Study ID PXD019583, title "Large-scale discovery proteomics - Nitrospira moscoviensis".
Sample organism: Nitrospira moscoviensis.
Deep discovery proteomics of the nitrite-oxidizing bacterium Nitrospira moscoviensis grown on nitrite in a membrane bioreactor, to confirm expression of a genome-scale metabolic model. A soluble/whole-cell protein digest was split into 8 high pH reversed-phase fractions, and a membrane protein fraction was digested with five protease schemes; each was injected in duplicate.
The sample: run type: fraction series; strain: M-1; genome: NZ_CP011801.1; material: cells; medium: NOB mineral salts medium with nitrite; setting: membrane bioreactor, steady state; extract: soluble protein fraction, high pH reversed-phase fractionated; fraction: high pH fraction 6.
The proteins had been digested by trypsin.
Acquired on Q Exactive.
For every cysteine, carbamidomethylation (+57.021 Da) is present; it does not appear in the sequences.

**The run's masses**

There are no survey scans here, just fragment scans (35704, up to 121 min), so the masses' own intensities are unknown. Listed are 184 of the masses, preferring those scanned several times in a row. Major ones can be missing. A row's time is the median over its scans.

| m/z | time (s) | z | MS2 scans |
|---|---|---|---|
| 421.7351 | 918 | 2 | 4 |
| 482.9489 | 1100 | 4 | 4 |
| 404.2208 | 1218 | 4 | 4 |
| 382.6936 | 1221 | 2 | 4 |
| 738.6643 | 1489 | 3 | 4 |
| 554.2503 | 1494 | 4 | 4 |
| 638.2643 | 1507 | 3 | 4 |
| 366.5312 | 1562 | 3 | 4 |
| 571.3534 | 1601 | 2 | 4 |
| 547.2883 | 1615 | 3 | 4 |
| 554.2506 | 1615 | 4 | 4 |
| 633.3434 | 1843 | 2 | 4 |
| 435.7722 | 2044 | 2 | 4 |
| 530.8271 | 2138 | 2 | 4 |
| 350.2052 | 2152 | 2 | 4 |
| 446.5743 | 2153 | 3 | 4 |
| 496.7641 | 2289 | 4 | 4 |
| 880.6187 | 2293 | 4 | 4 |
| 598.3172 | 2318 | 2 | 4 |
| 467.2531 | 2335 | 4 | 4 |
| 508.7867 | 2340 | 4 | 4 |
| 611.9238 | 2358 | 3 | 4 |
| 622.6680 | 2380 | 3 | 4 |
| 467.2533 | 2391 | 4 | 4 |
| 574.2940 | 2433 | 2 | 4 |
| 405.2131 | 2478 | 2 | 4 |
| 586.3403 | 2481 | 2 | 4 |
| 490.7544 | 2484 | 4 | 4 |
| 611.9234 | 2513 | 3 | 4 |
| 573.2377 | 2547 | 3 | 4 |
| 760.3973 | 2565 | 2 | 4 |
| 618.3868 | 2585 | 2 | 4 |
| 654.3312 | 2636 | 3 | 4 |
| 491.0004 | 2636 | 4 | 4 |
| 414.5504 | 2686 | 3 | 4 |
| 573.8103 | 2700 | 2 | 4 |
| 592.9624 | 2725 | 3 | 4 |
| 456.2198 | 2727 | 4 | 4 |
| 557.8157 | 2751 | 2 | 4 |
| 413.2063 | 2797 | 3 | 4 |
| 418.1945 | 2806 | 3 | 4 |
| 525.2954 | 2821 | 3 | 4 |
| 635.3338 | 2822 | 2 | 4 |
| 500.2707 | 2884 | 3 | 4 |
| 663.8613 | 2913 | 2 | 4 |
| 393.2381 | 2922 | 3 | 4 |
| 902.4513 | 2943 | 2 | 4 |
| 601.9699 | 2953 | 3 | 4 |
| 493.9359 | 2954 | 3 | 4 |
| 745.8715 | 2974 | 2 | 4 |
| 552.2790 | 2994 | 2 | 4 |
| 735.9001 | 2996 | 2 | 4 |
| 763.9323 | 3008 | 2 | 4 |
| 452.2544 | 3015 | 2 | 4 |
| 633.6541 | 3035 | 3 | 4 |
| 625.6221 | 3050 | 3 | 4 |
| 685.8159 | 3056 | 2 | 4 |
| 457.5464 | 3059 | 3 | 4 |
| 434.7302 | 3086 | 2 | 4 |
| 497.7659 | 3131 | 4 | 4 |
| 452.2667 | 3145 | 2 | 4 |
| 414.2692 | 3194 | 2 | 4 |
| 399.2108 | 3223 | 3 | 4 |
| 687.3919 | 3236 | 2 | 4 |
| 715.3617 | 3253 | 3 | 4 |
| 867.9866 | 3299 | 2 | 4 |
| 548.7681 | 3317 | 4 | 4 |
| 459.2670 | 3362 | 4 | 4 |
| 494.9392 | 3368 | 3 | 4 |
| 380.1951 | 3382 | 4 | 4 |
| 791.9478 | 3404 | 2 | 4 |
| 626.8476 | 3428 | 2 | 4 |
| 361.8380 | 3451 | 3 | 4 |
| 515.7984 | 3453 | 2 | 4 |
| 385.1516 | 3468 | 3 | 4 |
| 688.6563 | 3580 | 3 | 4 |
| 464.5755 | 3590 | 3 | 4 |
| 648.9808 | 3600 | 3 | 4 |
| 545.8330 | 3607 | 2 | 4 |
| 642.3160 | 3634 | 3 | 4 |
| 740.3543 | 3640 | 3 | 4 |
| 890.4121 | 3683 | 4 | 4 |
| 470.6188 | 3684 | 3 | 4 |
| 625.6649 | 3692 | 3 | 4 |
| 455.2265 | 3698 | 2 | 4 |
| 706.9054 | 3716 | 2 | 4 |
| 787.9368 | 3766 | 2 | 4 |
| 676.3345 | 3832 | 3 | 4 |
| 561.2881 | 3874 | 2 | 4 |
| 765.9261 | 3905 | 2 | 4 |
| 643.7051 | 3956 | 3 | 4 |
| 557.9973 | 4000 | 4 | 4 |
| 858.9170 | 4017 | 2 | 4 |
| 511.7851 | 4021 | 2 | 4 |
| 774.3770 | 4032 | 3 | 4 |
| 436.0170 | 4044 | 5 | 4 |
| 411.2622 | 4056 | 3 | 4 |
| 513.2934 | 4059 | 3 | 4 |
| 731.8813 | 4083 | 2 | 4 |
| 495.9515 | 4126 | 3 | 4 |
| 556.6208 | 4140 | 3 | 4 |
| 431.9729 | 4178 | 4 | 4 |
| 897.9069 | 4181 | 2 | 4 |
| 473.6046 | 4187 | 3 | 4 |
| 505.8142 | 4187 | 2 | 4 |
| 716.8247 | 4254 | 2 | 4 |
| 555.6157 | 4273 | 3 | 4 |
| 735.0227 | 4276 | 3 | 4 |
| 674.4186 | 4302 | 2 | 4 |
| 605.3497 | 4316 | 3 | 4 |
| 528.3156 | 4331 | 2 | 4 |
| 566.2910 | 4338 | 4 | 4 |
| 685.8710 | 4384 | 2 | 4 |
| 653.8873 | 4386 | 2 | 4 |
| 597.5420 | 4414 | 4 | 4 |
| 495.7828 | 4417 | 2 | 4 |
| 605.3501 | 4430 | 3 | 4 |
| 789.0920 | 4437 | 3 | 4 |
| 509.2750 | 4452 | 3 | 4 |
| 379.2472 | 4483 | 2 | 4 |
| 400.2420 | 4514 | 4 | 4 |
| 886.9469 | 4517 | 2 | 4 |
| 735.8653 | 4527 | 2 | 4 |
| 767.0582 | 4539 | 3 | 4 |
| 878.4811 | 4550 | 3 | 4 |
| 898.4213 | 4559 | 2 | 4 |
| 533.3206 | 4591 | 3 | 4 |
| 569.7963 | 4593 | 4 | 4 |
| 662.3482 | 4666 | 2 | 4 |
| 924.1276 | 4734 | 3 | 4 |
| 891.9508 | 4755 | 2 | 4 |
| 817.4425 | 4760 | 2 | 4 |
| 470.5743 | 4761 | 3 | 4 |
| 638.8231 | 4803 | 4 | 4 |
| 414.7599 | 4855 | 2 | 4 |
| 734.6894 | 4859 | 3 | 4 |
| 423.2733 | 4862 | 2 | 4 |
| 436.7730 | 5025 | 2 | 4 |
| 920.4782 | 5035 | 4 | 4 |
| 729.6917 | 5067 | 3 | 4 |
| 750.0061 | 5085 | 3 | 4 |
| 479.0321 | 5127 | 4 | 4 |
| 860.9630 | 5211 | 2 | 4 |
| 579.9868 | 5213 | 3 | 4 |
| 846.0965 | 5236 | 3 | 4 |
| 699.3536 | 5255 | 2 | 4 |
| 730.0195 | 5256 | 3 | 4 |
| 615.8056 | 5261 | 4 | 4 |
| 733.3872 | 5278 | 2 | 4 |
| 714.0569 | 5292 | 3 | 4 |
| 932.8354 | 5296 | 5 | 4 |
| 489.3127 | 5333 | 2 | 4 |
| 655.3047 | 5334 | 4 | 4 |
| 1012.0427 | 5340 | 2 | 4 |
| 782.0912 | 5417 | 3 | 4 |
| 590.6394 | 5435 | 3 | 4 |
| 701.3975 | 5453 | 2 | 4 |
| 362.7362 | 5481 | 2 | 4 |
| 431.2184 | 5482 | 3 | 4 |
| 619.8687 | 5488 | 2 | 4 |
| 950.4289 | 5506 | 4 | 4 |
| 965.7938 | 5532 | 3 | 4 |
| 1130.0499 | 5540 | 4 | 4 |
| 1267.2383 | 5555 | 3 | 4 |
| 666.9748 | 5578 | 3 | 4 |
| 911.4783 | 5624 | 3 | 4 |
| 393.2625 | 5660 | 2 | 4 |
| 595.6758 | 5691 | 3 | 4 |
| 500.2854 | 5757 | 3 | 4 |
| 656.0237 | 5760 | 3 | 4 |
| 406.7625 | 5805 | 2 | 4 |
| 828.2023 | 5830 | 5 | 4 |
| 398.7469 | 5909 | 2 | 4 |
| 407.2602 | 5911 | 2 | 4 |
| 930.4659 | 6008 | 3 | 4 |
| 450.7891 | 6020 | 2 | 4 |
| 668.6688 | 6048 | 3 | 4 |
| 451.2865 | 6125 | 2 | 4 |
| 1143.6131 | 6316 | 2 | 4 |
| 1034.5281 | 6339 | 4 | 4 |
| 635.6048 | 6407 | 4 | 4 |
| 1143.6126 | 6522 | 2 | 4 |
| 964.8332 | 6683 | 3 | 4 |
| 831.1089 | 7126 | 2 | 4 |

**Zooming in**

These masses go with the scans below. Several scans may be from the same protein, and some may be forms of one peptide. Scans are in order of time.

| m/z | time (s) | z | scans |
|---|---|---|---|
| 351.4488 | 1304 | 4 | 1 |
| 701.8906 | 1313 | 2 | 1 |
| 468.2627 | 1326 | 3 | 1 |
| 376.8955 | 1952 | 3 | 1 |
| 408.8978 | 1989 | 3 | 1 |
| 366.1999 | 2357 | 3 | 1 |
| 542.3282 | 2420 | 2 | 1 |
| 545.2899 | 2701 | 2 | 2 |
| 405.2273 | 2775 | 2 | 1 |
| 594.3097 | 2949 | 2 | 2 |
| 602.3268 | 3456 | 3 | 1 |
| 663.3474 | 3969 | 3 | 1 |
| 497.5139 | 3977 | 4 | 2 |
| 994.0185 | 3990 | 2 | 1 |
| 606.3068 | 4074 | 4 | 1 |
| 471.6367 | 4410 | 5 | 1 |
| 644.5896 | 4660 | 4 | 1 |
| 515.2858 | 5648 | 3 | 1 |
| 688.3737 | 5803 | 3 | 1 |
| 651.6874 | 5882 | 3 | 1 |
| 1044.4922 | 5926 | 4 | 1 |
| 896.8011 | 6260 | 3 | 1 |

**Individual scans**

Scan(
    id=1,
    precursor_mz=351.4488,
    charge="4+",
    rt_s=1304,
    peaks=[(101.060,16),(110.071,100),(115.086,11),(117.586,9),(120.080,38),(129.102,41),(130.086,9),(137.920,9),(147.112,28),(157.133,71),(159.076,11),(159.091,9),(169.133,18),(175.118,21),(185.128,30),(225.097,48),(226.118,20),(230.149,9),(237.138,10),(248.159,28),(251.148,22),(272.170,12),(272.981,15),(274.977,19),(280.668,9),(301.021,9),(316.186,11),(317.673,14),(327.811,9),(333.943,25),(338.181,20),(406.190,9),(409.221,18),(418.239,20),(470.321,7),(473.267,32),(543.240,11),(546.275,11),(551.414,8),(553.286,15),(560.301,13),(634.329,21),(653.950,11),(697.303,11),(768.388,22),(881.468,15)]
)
Candidates, best first: {"LALSHLHASPQTK": 0.99}
Ions assigned: 110.071: imm H, 129.102: y1-H2O, 130.086: y1-NH3, 147.112: y1, 157.133: a2, 159.076: internal AS, 185.128: b2, 225.097: internal SH, 226.118: internal PQ, 230.149: y2-H2O, 237.138: y4^2+, 248.159: y2, 251.148: internal HL, 338.181: internal LSH, 473.267: y4, 553.286: y10^2+, 560.301: y5, 768.388: y7, 881.468: y8

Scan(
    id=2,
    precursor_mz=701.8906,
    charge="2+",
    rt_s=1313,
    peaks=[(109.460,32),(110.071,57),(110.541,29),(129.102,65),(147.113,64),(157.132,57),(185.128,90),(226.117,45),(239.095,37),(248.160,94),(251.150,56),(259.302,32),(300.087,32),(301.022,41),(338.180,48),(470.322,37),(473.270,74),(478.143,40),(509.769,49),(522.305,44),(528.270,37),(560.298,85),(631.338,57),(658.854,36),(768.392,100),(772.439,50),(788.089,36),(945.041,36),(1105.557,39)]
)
The same neutral mass as scan 1, in a different charge state and at about the same time. Recurring here: that scan's b2, y1, y2, y4, y5 and y7.
Candidates, best first: {"LALSHLHASPQTK": 0.99}
Ions assigned: 110.071: imm H, 129.102: y1-H2O, 147.113: y1, 157.132: a2, 185.128: b2, 226.117: internal PQ, 248.160: y2, 251.150: internal HL, 338.180: internal LSH, 473.270: y4, 509.769: y9^2+, 522.305: b5, 560.298: y5, 631.338: y6, 768.392: y7, 772.439: b7, 1105.557: y10

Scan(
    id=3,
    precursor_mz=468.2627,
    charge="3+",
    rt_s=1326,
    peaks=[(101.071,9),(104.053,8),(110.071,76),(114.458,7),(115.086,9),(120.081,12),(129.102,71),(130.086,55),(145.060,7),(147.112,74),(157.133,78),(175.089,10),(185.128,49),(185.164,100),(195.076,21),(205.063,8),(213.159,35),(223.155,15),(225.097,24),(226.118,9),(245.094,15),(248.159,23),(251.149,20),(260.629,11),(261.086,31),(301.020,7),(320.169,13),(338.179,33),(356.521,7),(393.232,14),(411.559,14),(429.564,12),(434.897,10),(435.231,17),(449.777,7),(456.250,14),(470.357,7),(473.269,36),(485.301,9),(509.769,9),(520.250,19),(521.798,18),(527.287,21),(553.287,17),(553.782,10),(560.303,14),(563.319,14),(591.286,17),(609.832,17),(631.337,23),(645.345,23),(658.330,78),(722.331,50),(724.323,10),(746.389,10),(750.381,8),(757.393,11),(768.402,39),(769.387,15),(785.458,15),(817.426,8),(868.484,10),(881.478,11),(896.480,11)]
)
Same neutral mass as scan 1, in a different charge state and at about the same time. Shared peaks include scan 1's b2, y1, y2, y4, y5, y7, y8 and y10^2+.
Candidates, best first: {"LALSHLHASPQTK": 0.99}
Ions assigned: 101.071: imm Q, 110.071: imm H, 129.102: y1-H2O, 130.086: y1-NH3, 147.112: y1, 157.133: a2, 185.128: b2, 248.159: y2, 320.169: internal LSH-H2O, 338.179: internal LSH, 473.269: y4, 509.769: y9^2+, 553.287: y10^2+, 560.303: y5, 609.832: y11^2+, 631.337: y6, 645.345: y12^2+, 750.381: y7-H2O, 768.402: y7, 881.478: y8

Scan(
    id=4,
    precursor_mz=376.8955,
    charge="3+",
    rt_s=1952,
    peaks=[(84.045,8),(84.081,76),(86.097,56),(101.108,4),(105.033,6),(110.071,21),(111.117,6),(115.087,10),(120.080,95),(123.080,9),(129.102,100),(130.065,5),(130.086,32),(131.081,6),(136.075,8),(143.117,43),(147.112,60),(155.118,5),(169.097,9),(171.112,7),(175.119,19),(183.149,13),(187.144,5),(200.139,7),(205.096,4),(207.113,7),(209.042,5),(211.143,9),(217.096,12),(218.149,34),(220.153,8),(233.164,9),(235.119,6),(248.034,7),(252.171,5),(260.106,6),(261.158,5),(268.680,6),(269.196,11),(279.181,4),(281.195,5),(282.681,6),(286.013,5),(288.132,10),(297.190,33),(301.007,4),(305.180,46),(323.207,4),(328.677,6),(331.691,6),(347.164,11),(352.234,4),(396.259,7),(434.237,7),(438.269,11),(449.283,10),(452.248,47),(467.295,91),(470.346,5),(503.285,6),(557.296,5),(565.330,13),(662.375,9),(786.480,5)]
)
Candidates, best first: {"GIKPAPLFSAK": 0.99}
Ions assigned: 84.081: imm K-NH3, 86.097: imm L/I, 101.108: imm K, 120.080: imm F, 129.102: y1-H2O, 130.086: y1-NH3, 143.117: a2, 147.112: y1, 169.097: internal PA, 171.112: b2, 183.149: internal PL-CO, 200.139: y2-H2O, 211.143: internal PL, 218.149: y2, 233.164: internal LF-CO, 261.158: internal LF, 281.195: b3-H2O, 282.681: b6^2+, 297.190: internal KPA, 305.180: y3, 396.259: b4, 434.237: y4-H2O, 449.283: b5-H2O, 452.248: y4, 467.295: b5, 565.330: y5

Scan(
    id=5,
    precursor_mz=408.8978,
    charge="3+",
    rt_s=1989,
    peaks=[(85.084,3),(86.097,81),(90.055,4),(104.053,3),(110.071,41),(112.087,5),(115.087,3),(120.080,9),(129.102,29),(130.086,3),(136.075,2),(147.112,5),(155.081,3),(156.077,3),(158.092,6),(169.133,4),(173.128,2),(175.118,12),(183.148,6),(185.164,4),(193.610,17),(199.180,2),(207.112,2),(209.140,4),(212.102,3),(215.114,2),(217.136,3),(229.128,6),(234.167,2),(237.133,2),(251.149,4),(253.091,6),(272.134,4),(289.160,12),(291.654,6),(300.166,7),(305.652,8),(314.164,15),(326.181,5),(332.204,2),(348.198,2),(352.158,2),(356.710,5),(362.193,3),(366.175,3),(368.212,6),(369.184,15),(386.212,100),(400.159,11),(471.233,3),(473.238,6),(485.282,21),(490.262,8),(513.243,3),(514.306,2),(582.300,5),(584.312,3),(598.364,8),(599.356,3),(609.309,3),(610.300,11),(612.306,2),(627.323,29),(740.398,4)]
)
Candidates, best first: {"KVFDHLVPGGR": 0.99}
Ions assigned: 86.097: imm L/I, 110.071: imm H, 112.087: imm R-NH3, 120.080: imm F, 155.081: internal PG, 158.092: y1-NH3, 175.118: y1, 193.610: y4^2+, 212.102: internal PGG, 215.114: y2-NH3, 251.149: internal HL, 253.091: internal DH, 272.134: y3-NH3, 289.160: y3, 305.652: b5-NH3^2+, 314.164: b5^2+, 362.193: b6-NH3^2+, 366.175: internal DHL, 368.212: y7^2+, 369.184: y4-NH3, 386.212: y4, 400.159: internal FDH, 473.238: b4-NH3, 485.282: y5, 490.262: b4, 513.243: internal FDHL, 598.364: y6, 609.309: b5-H2O, 610.300: b5-NH3, 627.323: b5, 740.398: b6

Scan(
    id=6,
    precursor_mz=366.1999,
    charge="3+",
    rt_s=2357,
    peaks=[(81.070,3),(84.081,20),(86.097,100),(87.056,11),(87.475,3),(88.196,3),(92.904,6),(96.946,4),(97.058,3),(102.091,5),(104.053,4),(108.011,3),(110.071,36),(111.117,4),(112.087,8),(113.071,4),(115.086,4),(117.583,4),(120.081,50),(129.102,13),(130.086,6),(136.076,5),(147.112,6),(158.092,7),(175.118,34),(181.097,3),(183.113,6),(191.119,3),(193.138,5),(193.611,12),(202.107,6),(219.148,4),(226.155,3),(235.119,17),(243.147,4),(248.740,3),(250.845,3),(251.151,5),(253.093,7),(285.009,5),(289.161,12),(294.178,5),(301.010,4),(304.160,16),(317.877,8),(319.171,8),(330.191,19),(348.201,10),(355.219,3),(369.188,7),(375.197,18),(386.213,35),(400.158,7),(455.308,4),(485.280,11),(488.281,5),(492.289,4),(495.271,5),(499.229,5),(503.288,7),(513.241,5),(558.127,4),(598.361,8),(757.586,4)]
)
Compared with scan 5, the neutral mass is about 128.09 Da lighter. Shared peaks include scan 5's y1, y3, y4, y4^2+, y5 and y6. Moved by the same mass: that scan's b5 to 499.229 (b4 here).
Candidates, best first: {"VFDHLVPGGR": 0.98}
Ions assigned: 86.097: imm L/I, 110.071: imm H, 112.087: imm R-NH3, 120.081: imm F, 158.092: y1-NH3, 175.118: y1, 193.611: y4^2+, 219.148: a2, 243.147: y5^2+, 251.151: internal HL, 253.093: internal DH, 289.161: y3, 369.188: y4-NH3, 386.213: y4, 400.158: internal FDH, 485.280: y5, 499.229: b4, 513.241: internal FDHL, 598.361: y6

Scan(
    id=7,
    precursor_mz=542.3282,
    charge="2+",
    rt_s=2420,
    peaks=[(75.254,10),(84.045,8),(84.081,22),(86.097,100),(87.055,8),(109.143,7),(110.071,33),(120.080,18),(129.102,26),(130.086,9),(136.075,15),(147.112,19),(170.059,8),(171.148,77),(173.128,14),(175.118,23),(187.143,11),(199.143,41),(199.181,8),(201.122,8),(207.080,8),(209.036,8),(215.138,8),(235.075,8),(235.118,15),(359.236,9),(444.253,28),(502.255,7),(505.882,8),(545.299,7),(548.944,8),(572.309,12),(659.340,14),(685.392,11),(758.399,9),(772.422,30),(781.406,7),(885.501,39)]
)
Candidates, best first: {"VVLSIQPTAR": 0.99}
Ions assigned: 84.045: imm Q-NH3, 86.097: imm L/I, 171.148: a2, 173.128: internal LS-CO, 175.118: y1, 199.143: b2, 201.122: internal LS, 444.253: y4, 572.309: y5, 685.392: y6, 772.422: y7, 885.501: y8

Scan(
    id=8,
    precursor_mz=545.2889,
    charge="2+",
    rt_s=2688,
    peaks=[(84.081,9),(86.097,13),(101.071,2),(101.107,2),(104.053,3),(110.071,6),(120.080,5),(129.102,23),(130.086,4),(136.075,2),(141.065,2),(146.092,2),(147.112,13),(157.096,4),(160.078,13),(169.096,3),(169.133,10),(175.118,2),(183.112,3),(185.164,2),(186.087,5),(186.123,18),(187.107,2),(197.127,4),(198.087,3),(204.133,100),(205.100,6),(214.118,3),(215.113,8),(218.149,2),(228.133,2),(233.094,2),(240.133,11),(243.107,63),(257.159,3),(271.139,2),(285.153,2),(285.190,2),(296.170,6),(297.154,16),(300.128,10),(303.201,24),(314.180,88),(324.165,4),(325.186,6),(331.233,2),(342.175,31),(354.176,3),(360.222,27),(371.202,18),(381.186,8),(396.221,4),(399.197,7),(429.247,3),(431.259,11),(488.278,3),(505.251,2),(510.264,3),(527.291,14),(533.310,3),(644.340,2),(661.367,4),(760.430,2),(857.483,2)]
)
Candidates, best first: {"MTPVQAMIAK": 0.90}
Ions assigned: 84.081: imm K-NH3, 86.097: imm L/I, 101.071: imm Q, 101.107: imm K, 104.053: imm M, 129.102: y1-H2O, 130.086: y1-NH3, 147.112: y1, 205.100: a2, 218.149: y2, 233.094: b2, 331.233: y3, 429.247: y8^2+, 533.310: y5, 644.340: y6-NH3, 661.367: y6, 760.430: y7, 857.483: y8

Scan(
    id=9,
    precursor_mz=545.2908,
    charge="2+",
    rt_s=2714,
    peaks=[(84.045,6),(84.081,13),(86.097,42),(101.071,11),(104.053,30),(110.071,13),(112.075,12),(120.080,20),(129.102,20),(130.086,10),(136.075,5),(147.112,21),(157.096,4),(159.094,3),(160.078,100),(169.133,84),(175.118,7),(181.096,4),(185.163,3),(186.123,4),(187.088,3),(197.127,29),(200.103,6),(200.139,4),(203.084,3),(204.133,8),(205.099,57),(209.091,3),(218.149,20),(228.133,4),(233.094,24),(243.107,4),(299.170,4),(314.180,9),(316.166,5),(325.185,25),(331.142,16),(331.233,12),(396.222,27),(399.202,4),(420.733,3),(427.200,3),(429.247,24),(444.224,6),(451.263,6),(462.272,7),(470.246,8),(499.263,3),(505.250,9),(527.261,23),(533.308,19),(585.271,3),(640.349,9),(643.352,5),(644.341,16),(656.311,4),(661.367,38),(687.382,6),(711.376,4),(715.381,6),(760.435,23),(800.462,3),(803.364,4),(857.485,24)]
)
The same precursor as scan 8 and at about the same time. The peaks in common include scan 8's y1, y2, y3, y5, y6, y7, y8 and y8^2+.
Candidates, best first: {"MTPVQAMIAK": 0.99}
Ions assigned: 84.045: imm Q-NH3, 84.081: imm K-NH3, 86.097: imm L/I, 101.071: imm Q, 104.053: imm M, 129.102: y1-H2O, 130.086: y1-NH3, 147.112: y1, 200.139: y2-H2O, 205.099: a2, 218.149: y2, 233.094: b2, 299.170: internal VQA, 316.166: internal AMI, 325.185: internal PVQ, 331.142: internal QAM, 331.233: y3, 396.222: internal PVQA, 420.733: y8-NH3^2+, 429.247: y8^2+, 444.224: internal QAMI, 462.272: y4, 527.261: internal PVQAM, 533.308: y5, 640.349: internal PVQAMI, 644.341: y6-NH3, 661.367: y6, 760.435: y7, 857.485: y8

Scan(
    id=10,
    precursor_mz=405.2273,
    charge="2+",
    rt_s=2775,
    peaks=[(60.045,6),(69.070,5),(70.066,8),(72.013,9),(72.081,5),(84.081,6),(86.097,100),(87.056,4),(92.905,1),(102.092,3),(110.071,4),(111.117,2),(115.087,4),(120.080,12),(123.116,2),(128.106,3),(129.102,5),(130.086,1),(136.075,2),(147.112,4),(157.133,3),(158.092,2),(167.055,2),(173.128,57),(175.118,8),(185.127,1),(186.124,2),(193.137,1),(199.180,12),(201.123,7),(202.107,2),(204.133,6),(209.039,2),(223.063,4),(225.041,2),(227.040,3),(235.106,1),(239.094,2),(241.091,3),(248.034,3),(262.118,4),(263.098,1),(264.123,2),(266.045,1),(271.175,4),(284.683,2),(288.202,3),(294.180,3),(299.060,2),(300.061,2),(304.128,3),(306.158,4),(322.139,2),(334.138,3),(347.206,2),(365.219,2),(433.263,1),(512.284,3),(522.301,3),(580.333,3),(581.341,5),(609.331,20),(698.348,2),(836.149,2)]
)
Candidates, best first: {"SLSSFLR": 0.90}
Ions assigned: 60.045: a1, 86.097: imm L/I, 120.080: imm F, 158.092: y1-NH3, 173.128: a2, 175.118: y1, 201.123: b2, 235.106: internal SF, 271.175: y2-NH3, 288.202: y2, 304.128: internal SSF-H2O, 322.139: internal SSF, 522.301: y4, 609.331: y5

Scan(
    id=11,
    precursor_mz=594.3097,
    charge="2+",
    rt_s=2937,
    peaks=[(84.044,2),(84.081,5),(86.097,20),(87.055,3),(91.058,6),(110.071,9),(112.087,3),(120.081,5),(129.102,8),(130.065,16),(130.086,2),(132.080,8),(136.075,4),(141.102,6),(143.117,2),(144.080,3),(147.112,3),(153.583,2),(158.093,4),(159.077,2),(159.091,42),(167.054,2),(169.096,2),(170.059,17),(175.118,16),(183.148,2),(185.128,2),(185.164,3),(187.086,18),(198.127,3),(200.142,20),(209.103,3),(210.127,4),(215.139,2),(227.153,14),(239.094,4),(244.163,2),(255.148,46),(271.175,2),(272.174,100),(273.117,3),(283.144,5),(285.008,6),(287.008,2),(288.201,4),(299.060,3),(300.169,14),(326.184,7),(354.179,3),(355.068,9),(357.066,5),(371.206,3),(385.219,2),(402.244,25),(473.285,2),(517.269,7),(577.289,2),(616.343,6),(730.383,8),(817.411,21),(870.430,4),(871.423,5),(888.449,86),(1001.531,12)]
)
Candidates, best first: {"WIASNVDNLR": 0.99}
Ions assigned: 86.097: imm L/I, 87.055: imm N, 112.087: imm R-NH3, 158.093: y1-NH3, 159.077: internal AS, 159.091: imm W, 175.118: y1, 185.128: internal IA, 271.175: y2-NH3, 272.174: a2, 273.117: internal ASN, 288.201: y2, 300.169: b2, 371.206: b3, 385.219: y3-NH3, 402.244: y3, 517.269: y4, 616.343: y5, 730.383: y6, 817.411: y7, 870.430: y8-H2O, 871.423: y8-NH3, 888.449: y8, 1001.531: y9

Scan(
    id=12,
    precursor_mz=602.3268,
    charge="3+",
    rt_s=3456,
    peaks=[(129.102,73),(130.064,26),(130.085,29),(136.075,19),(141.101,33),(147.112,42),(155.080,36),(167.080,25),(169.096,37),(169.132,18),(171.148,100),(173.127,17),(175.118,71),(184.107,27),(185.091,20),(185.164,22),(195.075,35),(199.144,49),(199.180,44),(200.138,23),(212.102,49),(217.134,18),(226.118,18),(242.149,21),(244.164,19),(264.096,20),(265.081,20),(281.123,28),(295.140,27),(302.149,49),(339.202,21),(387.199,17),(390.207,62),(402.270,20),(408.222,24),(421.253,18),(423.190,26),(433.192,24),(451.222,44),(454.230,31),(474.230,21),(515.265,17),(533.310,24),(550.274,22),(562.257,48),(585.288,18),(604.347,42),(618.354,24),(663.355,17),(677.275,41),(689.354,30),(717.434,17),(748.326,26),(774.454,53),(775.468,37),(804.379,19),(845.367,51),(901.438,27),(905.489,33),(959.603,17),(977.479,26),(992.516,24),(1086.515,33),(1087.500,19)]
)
Candidates, best first: {"VVLGIHVGIAPADGDGASR with an M+1 precursor": 0.99}
Ions assigned: 171.148: a2, 175.118: y1, 199.144: b2, 242.149: internal GIA, 339.202: internal GIAP, 390.207: y4, 421.253: internal LGIH, 423.190: y9^2+, 562.257: y6, 677.275: y7, 748.326: y8, 845.367: y9, 959.603: b10, 1086.515: y12

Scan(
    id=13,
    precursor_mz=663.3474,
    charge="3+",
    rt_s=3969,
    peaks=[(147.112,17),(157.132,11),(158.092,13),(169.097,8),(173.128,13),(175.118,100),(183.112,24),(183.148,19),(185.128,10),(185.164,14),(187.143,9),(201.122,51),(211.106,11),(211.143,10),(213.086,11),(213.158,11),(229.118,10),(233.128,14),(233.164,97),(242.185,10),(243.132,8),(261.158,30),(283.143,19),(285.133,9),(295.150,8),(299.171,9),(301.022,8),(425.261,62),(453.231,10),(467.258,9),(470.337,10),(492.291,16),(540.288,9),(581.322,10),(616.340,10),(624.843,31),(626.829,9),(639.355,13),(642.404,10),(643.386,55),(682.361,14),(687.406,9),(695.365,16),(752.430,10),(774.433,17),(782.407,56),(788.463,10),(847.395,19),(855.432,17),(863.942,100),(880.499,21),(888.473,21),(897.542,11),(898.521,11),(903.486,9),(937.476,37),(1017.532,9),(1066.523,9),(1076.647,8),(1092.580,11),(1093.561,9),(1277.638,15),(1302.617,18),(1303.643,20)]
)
Candidates, best first: {"IFYSIDRPDQIVDIHR with an M+1 precursor": 0.99}
Ions assigned: 158.092: y1-NH3, 173.128: internal SI-CO, 175.118: y1, 183.112: internal SI-H2O, 185.164: internal IV-CO, 201.122: internal SI, 213.086: internal PD, 213.158: internal IV, 229.118: internal ID, 233.164: a2, 261.158: b2, 295.150: y2-NH3, 425.261: y3, 540.288: y4, 624.843: y10^2+, 639.355: y5, 682.361: y11^2+, 752.430: y6, 782.407: y13^2+, 855.432: y14-NH3^2+, 863.942: y14^2+, 880.499: y7, 937.476: y15^2+, 1092.580: y9

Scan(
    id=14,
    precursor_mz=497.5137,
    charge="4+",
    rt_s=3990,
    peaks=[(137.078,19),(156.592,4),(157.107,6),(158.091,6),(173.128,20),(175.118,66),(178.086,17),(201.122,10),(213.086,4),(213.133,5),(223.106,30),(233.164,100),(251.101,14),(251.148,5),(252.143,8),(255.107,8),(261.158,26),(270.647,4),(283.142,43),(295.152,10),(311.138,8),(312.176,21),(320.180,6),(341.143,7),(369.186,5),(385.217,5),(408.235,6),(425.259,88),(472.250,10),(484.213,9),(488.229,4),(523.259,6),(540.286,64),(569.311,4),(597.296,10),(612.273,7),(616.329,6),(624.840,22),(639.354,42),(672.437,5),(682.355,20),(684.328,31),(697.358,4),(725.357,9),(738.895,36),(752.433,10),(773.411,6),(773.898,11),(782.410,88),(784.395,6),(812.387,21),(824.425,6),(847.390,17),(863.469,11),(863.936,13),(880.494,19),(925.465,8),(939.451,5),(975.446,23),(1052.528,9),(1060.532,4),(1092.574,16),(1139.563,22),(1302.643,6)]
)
Candidates, best first: {"IFYSIDRPDQIVDIHR": 0.99}
Ions assigned: 156.592: y2^2+, 157.107: y1-H2O, 158.091: y1-NH3, 173.128: internal SI-CO, 175.118: y1, 201.122: internal SI, 213.086: internal PD, 213.133: y3^2+, 223.106: internal YS-CO, 233.164: a2, 251.101: internal YS, 251.148: internal IH, 261.158: b2, 270.647: y4^2+, 283.142: internal FY-CO, 295.152: y2-NH3, 311.138: internal FY, 312.176: y2, 320.180: y5^2+, 341.143: internal PDQ, 369.186: internal DRP, 385.217: internal IDR, 408.235: y3-NH3, 425.259: y3, 472.250: internal SIDR, 484.213: internal DRPD, 523.259: y4-NH3, 540.286: y4, 616.329: y10-NH3^2+, 624.840: y10^2+, 639.354: y5, 682.355: y11^2+, 738.895: y12^2+, 752.433: y6, 773.411: y13-H2O^2+, 773.898: y13-NH3^2+, 782.410: y13^2+, 863.469: y7-NH3, 863.936: y14^2+, 880.494: y7, 1092.574: y9

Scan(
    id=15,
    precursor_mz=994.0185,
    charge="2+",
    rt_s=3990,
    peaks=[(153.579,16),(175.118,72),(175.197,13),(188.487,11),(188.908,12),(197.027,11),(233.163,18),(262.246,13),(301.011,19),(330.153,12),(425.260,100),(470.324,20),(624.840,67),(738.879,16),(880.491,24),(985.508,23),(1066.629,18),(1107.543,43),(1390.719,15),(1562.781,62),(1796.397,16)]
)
The same neutral mass as scan 14, at another charge and at about the same time. Recurring here: that scan's y1, y3, y7 and y10^2+.
Candidates, best first: {"IFYSIDRPDQIVDIHR": 0.90}
Ions assigned: 175.118: y1, 233.163: a2, 425.260: y3, 624.840: y10^2+, 880.491: y7, 985.508: parent-NH3^2+, 1107.543: b9, 1562.781: b13

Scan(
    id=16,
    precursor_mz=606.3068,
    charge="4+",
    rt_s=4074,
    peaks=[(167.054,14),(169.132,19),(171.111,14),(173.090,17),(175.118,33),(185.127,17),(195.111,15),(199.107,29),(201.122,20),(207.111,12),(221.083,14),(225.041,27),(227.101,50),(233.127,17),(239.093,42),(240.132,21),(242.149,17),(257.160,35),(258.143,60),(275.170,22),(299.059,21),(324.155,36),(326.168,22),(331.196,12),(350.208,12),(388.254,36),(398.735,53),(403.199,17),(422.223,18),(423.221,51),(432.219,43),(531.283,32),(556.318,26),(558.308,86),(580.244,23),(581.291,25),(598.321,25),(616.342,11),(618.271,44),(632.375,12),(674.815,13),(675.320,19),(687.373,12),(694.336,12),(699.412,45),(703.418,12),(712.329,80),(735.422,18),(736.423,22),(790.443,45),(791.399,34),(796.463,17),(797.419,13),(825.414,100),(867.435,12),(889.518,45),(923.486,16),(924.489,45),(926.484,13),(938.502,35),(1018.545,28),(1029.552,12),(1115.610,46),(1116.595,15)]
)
Candidates, best first: {"GLPVFQSHGTHDEILPYVGAER": 0.90}
Ions assigned: 171.111: b2, 175.118: y1, 432.219: y4, 531.283: y5, 581.291: b11^2+, 694.336: y6, 791.399: y7, 923.486: b9

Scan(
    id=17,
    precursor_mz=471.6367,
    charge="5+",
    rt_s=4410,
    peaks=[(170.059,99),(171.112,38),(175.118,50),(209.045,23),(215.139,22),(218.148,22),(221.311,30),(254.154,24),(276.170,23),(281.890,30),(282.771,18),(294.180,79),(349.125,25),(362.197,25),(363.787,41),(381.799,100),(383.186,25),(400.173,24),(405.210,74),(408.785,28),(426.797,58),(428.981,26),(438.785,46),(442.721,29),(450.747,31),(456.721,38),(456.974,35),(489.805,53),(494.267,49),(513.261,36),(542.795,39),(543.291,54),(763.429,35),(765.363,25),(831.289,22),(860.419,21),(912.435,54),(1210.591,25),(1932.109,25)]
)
Candidates, best first: not identified

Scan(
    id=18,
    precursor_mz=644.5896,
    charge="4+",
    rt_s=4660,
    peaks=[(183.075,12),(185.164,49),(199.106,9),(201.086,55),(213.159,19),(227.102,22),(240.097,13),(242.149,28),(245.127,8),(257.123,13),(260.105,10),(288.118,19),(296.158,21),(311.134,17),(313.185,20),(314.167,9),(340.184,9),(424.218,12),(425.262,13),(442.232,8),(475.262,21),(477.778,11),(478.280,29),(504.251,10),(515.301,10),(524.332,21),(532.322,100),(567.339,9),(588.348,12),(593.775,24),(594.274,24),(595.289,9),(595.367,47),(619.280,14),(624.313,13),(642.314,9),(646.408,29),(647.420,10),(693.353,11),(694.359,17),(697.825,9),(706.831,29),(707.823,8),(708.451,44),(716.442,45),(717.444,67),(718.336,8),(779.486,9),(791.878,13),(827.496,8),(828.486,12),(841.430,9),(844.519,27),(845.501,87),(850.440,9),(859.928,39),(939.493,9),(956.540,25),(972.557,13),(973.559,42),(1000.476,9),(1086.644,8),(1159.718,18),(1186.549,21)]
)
Candidates, best first: {"SVDRHVFETDPELGANVLAVLHR with an M+1 precursor": 0.98}
Ions assigned: 199.106: b5^3+, 425.262: y3, 524.332: y4, 593.775: b10^2+, 594.274: b10^2+ 13C, 595.289: b5, 595.367: y5, 642.314: b11^2+, 694.359: b6, 697.825: b12-H2O^2+, 706.831: b12^2+, 708.451: y6, 791.878: b14^2+, 841.430: b7, 1186.549: b10

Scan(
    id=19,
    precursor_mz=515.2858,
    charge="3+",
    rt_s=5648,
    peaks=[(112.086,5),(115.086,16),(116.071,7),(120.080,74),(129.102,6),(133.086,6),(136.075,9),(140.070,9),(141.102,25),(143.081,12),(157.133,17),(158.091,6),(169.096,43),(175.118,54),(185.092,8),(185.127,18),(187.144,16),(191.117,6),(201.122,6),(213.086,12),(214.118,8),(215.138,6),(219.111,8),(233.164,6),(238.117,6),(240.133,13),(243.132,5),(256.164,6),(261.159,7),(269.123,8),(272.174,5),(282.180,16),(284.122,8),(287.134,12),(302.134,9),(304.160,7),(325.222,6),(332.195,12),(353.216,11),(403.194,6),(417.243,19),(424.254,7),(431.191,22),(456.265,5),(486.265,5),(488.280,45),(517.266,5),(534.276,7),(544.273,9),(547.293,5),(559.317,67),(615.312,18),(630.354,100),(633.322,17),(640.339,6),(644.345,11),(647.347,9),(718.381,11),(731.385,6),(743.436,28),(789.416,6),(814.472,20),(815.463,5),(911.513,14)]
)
Candidates, best first: {"ETAFLAPAIAAALER": 0.99}
Ions assigned: 112.086: imm R-NH3, 115.086: internal AA-CO, 120.080: imm F, 141.102: internal AP-CO, 143.081: internal AA, 157.133: internal LA-CO, 158.091: y1-NH3, 169.096: internal AP, 175.118: y1, 185.127: internal LA, 191.117: internal AF-CO, 213.086: b2-H2O, 214.118: internal AAA, 215.138: internal LE-CO, 219.111: internal AF, 233.164: internal FL-CO, 240.133: internal APA, 243.132: internal LE, 256.164: internal AIA, 261.159: internal FL, 282.180: internal LAP, 284.122: b3-H2O, 287.134: y2-NH3, 302.134: b3, 304.160: y2, 332.195: internal AFL, 353.216: internal LAPA, 417.243: y3, 424.254: internal PAIAA, 431.191: b4-H2O, 456.265: y9^2+, 488.280: y4, 544.273: b5-H2O, 559.317: y5, 615.312: b6-H2O, 630.354: y6, 633.322: b6, 743.436: y7, 814.472: y8

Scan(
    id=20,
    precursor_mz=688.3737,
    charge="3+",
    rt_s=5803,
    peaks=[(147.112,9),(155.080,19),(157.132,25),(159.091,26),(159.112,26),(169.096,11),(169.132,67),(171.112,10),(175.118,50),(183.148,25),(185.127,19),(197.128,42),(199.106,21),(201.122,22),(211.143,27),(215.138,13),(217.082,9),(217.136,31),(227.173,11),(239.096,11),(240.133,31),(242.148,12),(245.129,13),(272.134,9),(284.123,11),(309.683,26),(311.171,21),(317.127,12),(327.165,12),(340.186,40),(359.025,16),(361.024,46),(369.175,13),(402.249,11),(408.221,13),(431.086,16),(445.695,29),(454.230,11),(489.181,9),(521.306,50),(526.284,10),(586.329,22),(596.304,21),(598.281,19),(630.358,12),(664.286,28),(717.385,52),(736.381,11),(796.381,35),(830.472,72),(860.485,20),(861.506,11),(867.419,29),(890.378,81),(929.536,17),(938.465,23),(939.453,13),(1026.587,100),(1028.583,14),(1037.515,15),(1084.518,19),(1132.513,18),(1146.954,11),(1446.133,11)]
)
Candidates, best first: {"APTPSAAAEAAVPVLSEVLNR": 0.99}
Ions assigned: 169.096: b2, 175.118: y1, 242.148: a3, 272.134: y2-NH3, 327.165: internal PSAA, 402.249: y3, 454.230: b5, 526.284: internal PVLSE, 596.304: b7, 630.358: y5, 717.385: y6, 796.381: b9, 830.472: y7, 867.419: b10, 929.536: y8, 938.465: b11, 1026.587: y9, 1037.515: b12

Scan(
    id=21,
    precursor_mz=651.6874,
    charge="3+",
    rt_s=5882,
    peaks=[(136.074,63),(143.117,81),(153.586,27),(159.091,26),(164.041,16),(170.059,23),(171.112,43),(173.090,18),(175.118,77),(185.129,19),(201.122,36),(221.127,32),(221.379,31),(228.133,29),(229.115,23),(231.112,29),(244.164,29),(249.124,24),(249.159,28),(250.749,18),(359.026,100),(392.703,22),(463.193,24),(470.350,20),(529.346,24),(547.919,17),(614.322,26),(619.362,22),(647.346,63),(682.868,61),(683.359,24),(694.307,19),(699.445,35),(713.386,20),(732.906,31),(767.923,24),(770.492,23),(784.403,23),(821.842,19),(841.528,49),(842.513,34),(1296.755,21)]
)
Candidates, best first: {"GLFTAVAEADHAAAVLAAVR": 0.90}
Ions assigned: 143.117: a2, 171.112: b2, 175.118: y1, 529.346: y5, 647.346: y13^2+, 682.868: y14^2+, 699.445: y7, 767.923: y16^2+, 770.492: y8, 841.528: y9

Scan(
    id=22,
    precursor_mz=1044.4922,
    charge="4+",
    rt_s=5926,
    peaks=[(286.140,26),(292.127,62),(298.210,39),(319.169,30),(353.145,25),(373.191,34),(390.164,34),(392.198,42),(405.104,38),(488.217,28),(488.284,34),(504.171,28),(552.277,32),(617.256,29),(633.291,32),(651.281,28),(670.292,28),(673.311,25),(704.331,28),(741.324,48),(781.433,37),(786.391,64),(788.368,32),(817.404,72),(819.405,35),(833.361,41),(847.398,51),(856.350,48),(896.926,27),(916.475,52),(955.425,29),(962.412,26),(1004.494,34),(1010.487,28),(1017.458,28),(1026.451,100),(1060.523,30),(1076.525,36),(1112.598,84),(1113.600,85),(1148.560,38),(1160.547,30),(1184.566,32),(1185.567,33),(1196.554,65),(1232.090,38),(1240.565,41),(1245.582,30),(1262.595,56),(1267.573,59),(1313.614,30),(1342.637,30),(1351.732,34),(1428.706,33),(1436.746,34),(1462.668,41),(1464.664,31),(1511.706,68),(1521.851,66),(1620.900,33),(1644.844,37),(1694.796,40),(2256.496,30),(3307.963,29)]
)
Candidates, best first: {"IEDCVIGGSETTGVQFADSQATLVGNFIHDNDHGVNVAGK with an M+3 precursor": 0.65, "IEDCVIGGSETTGVQFADSQATLVGN(+0.98)FIHDNDHGVNVAGK with an M+2 precursor": 0.20}
Ions assigned for the leading candidate: 488.284: y5, 617.256: b5, 781.433: y8, 847.398: y16^2+, 896.926: y17^2+, 1004.494: y29^3+, 1010.487: y10, 1245.582: y12-NH3, 1262.595: y12, 1313.614: y25^2+, 1342.637: b39^3+

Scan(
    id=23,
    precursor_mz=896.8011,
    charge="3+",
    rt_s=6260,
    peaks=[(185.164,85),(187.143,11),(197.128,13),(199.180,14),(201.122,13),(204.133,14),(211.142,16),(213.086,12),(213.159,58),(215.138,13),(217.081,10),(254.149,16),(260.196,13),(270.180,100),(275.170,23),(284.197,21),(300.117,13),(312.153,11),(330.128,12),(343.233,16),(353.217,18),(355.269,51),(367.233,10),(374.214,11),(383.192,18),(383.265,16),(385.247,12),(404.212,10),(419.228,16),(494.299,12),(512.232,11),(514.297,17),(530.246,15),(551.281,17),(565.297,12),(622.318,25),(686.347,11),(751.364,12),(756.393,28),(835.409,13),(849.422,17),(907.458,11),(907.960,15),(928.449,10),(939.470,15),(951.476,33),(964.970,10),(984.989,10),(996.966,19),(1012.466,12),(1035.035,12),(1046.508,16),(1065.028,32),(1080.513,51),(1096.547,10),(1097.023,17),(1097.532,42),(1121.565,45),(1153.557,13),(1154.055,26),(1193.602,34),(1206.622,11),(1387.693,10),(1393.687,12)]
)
Candidates, best first: {"LVGIITVDDVVDVIREEATEDM(+15.99)LK": 0.90}
Ions assigned: 185.164: a2, 213.159: b2, 260.196: y2, 270.180: b3, 284.197: internal GII, 330.128: internal VDD, 343.233: y3-CH4SO, 355.269: a4, 383.265: b4, 907.458: y16-CH4SO^2+, 907.960: y16-CH4SO^2+ 13C, 939.470: y16^2+, 964.970: y17-CH4SO^2+, 996.966: y17^2+, 1046.508: y18^2+, 1065.028: y19-CH4SO^2+, 1097.023: y19^2+, 1097.532: y19^2+ 13C, 1121.565: y20-CH4SO^2+, 1153.557: y20^2+, 1154.055: y20^2+ 13C

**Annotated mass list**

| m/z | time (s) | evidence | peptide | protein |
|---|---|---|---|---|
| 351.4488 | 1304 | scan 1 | LALSHLHASPQTK | Uncharacterized protein (A0A0K2GAR3) |
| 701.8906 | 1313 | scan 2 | LALSHLHASPQTK | Uncharacterized protein (A0A0K2GAR3) |
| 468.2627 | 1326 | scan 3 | LALSHLHASPQTK | Uncharacterized protein (A0A0K2GAR3) |
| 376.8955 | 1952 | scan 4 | GIKPAPLFSAK | Uncharacterized protein (A0A0K2GAR3) |
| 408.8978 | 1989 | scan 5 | KVFDHLVPGGR | Putative O-methyltransferase, family 2 (A0A0K2GGH7) |
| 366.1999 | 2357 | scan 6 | VFDHLVPGGR | Putative O-methyltransferase, family 2 (A0A0K2GGH7) |
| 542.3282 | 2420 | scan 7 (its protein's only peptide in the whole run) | VVLSIQPTAR | Putative UBA/THIF-type NAD/FAD binding protein (A0A0K2GEF6) (rests on one peptide) |
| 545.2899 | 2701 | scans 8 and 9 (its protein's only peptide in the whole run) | MTPVQAMIAK | ABC-type transport system, permease component (A0A0K2G9I9) (rests on one peptide) |
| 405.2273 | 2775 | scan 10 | SLSSFLR | Putative Carboxylesterase (A0A0K2GJT7) |
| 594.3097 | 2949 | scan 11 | WIASNVDNLR | Plasmid stabilization system (A0A0K2GCQ8) |
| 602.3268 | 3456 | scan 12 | VVLGIHVGIAPADGDGASR with an M+1 precursor | Uncharacterized protein (A0A0K2GAR3) |
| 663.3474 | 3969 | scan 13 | IFYSIDRPDQIVDIHR with an M+1 precursor | Plasmid stabilization system (A0A0K2GCQ8) |
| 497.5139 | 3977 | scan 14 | IFYSIDRPDQIVDIHR | Plasmid stabilization system (A0A0K2GCQ8) |
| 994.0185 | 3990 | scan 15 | IFYSIDRPDQIVDIHR | Plasmid stabilization system (A0A0K2GCQ8) |
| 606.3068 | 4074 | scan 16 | GLPVFQSHGTHDEILPYVGAER | Putative Carboxylesterase (A0A0K2GJT7) |
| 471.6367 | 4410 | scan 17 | unlabelled | - |
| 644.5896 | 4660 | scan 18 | SVDRHVFETDPELGANVLAVLHR with an M+1 precursor | Putative O-methyltransferase, family 2 (A0A0K2GGH7) |
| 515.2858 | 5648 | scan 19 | ETAFLAPAIAAALER | Uncharacterized protein (A0A0K2GAR3) |
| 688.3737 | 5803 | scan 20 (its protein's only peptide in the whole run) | APTPSAAAEAAVPVLSEVLNR | xseA (rests on one peptide) |
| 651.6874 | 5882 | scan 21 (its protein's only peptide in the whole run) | GLFTAVAEADHAAAVLAAVR | Transcriptional regulator, LuxR family (A0A0K2G7L7) (rests on one peptide) |
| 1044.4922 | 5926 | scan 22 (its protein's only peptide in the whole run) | IEDCVIGGSETTGVQFADSQATLVGNFIHDNDHGVNVAGK with an M+3 precursor (uncertain) | Right handed beta helix domain-containing protein (A0A0K2G8Y9) (rests on one peptide) |
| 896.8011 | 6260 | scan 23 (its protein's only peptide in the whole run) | LVGIITVDDVVDVIREEATEDM(+15.99)LK | mgtE (rests on one peptide) |

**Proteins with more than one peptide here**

- Scans 1, 2, 3, 4, 12 and 19: 4 peptides of Uncharacterized protein (NITMOv2_1264, A0A0K2GAR3). These scans cover residues 89-133 and 164-176 of its 273 residues.
- Scans 5, 6 and 18: 3 peptides of Putative O-methyltransferase, family 2 (NITMOv2_3654, A0A0K2GGH7). These scans cover residues 122-144 and 252-262 of its 327 residues.
- Scans 10 and 16: 2 peptides of Putative Carboxylesterase (NITMOv2_4850, A0A0K2GJT7). These scans cover residues 176-197 and 227-233 of its 237 residues.
- Scans 11, 13, 14 and 15: 2 peptides of Plasmid stabilization system (NITMOv2_2318, A0A0K2GCQ8). These scans cover residues 33-42 and 63-78 of its 86 residues.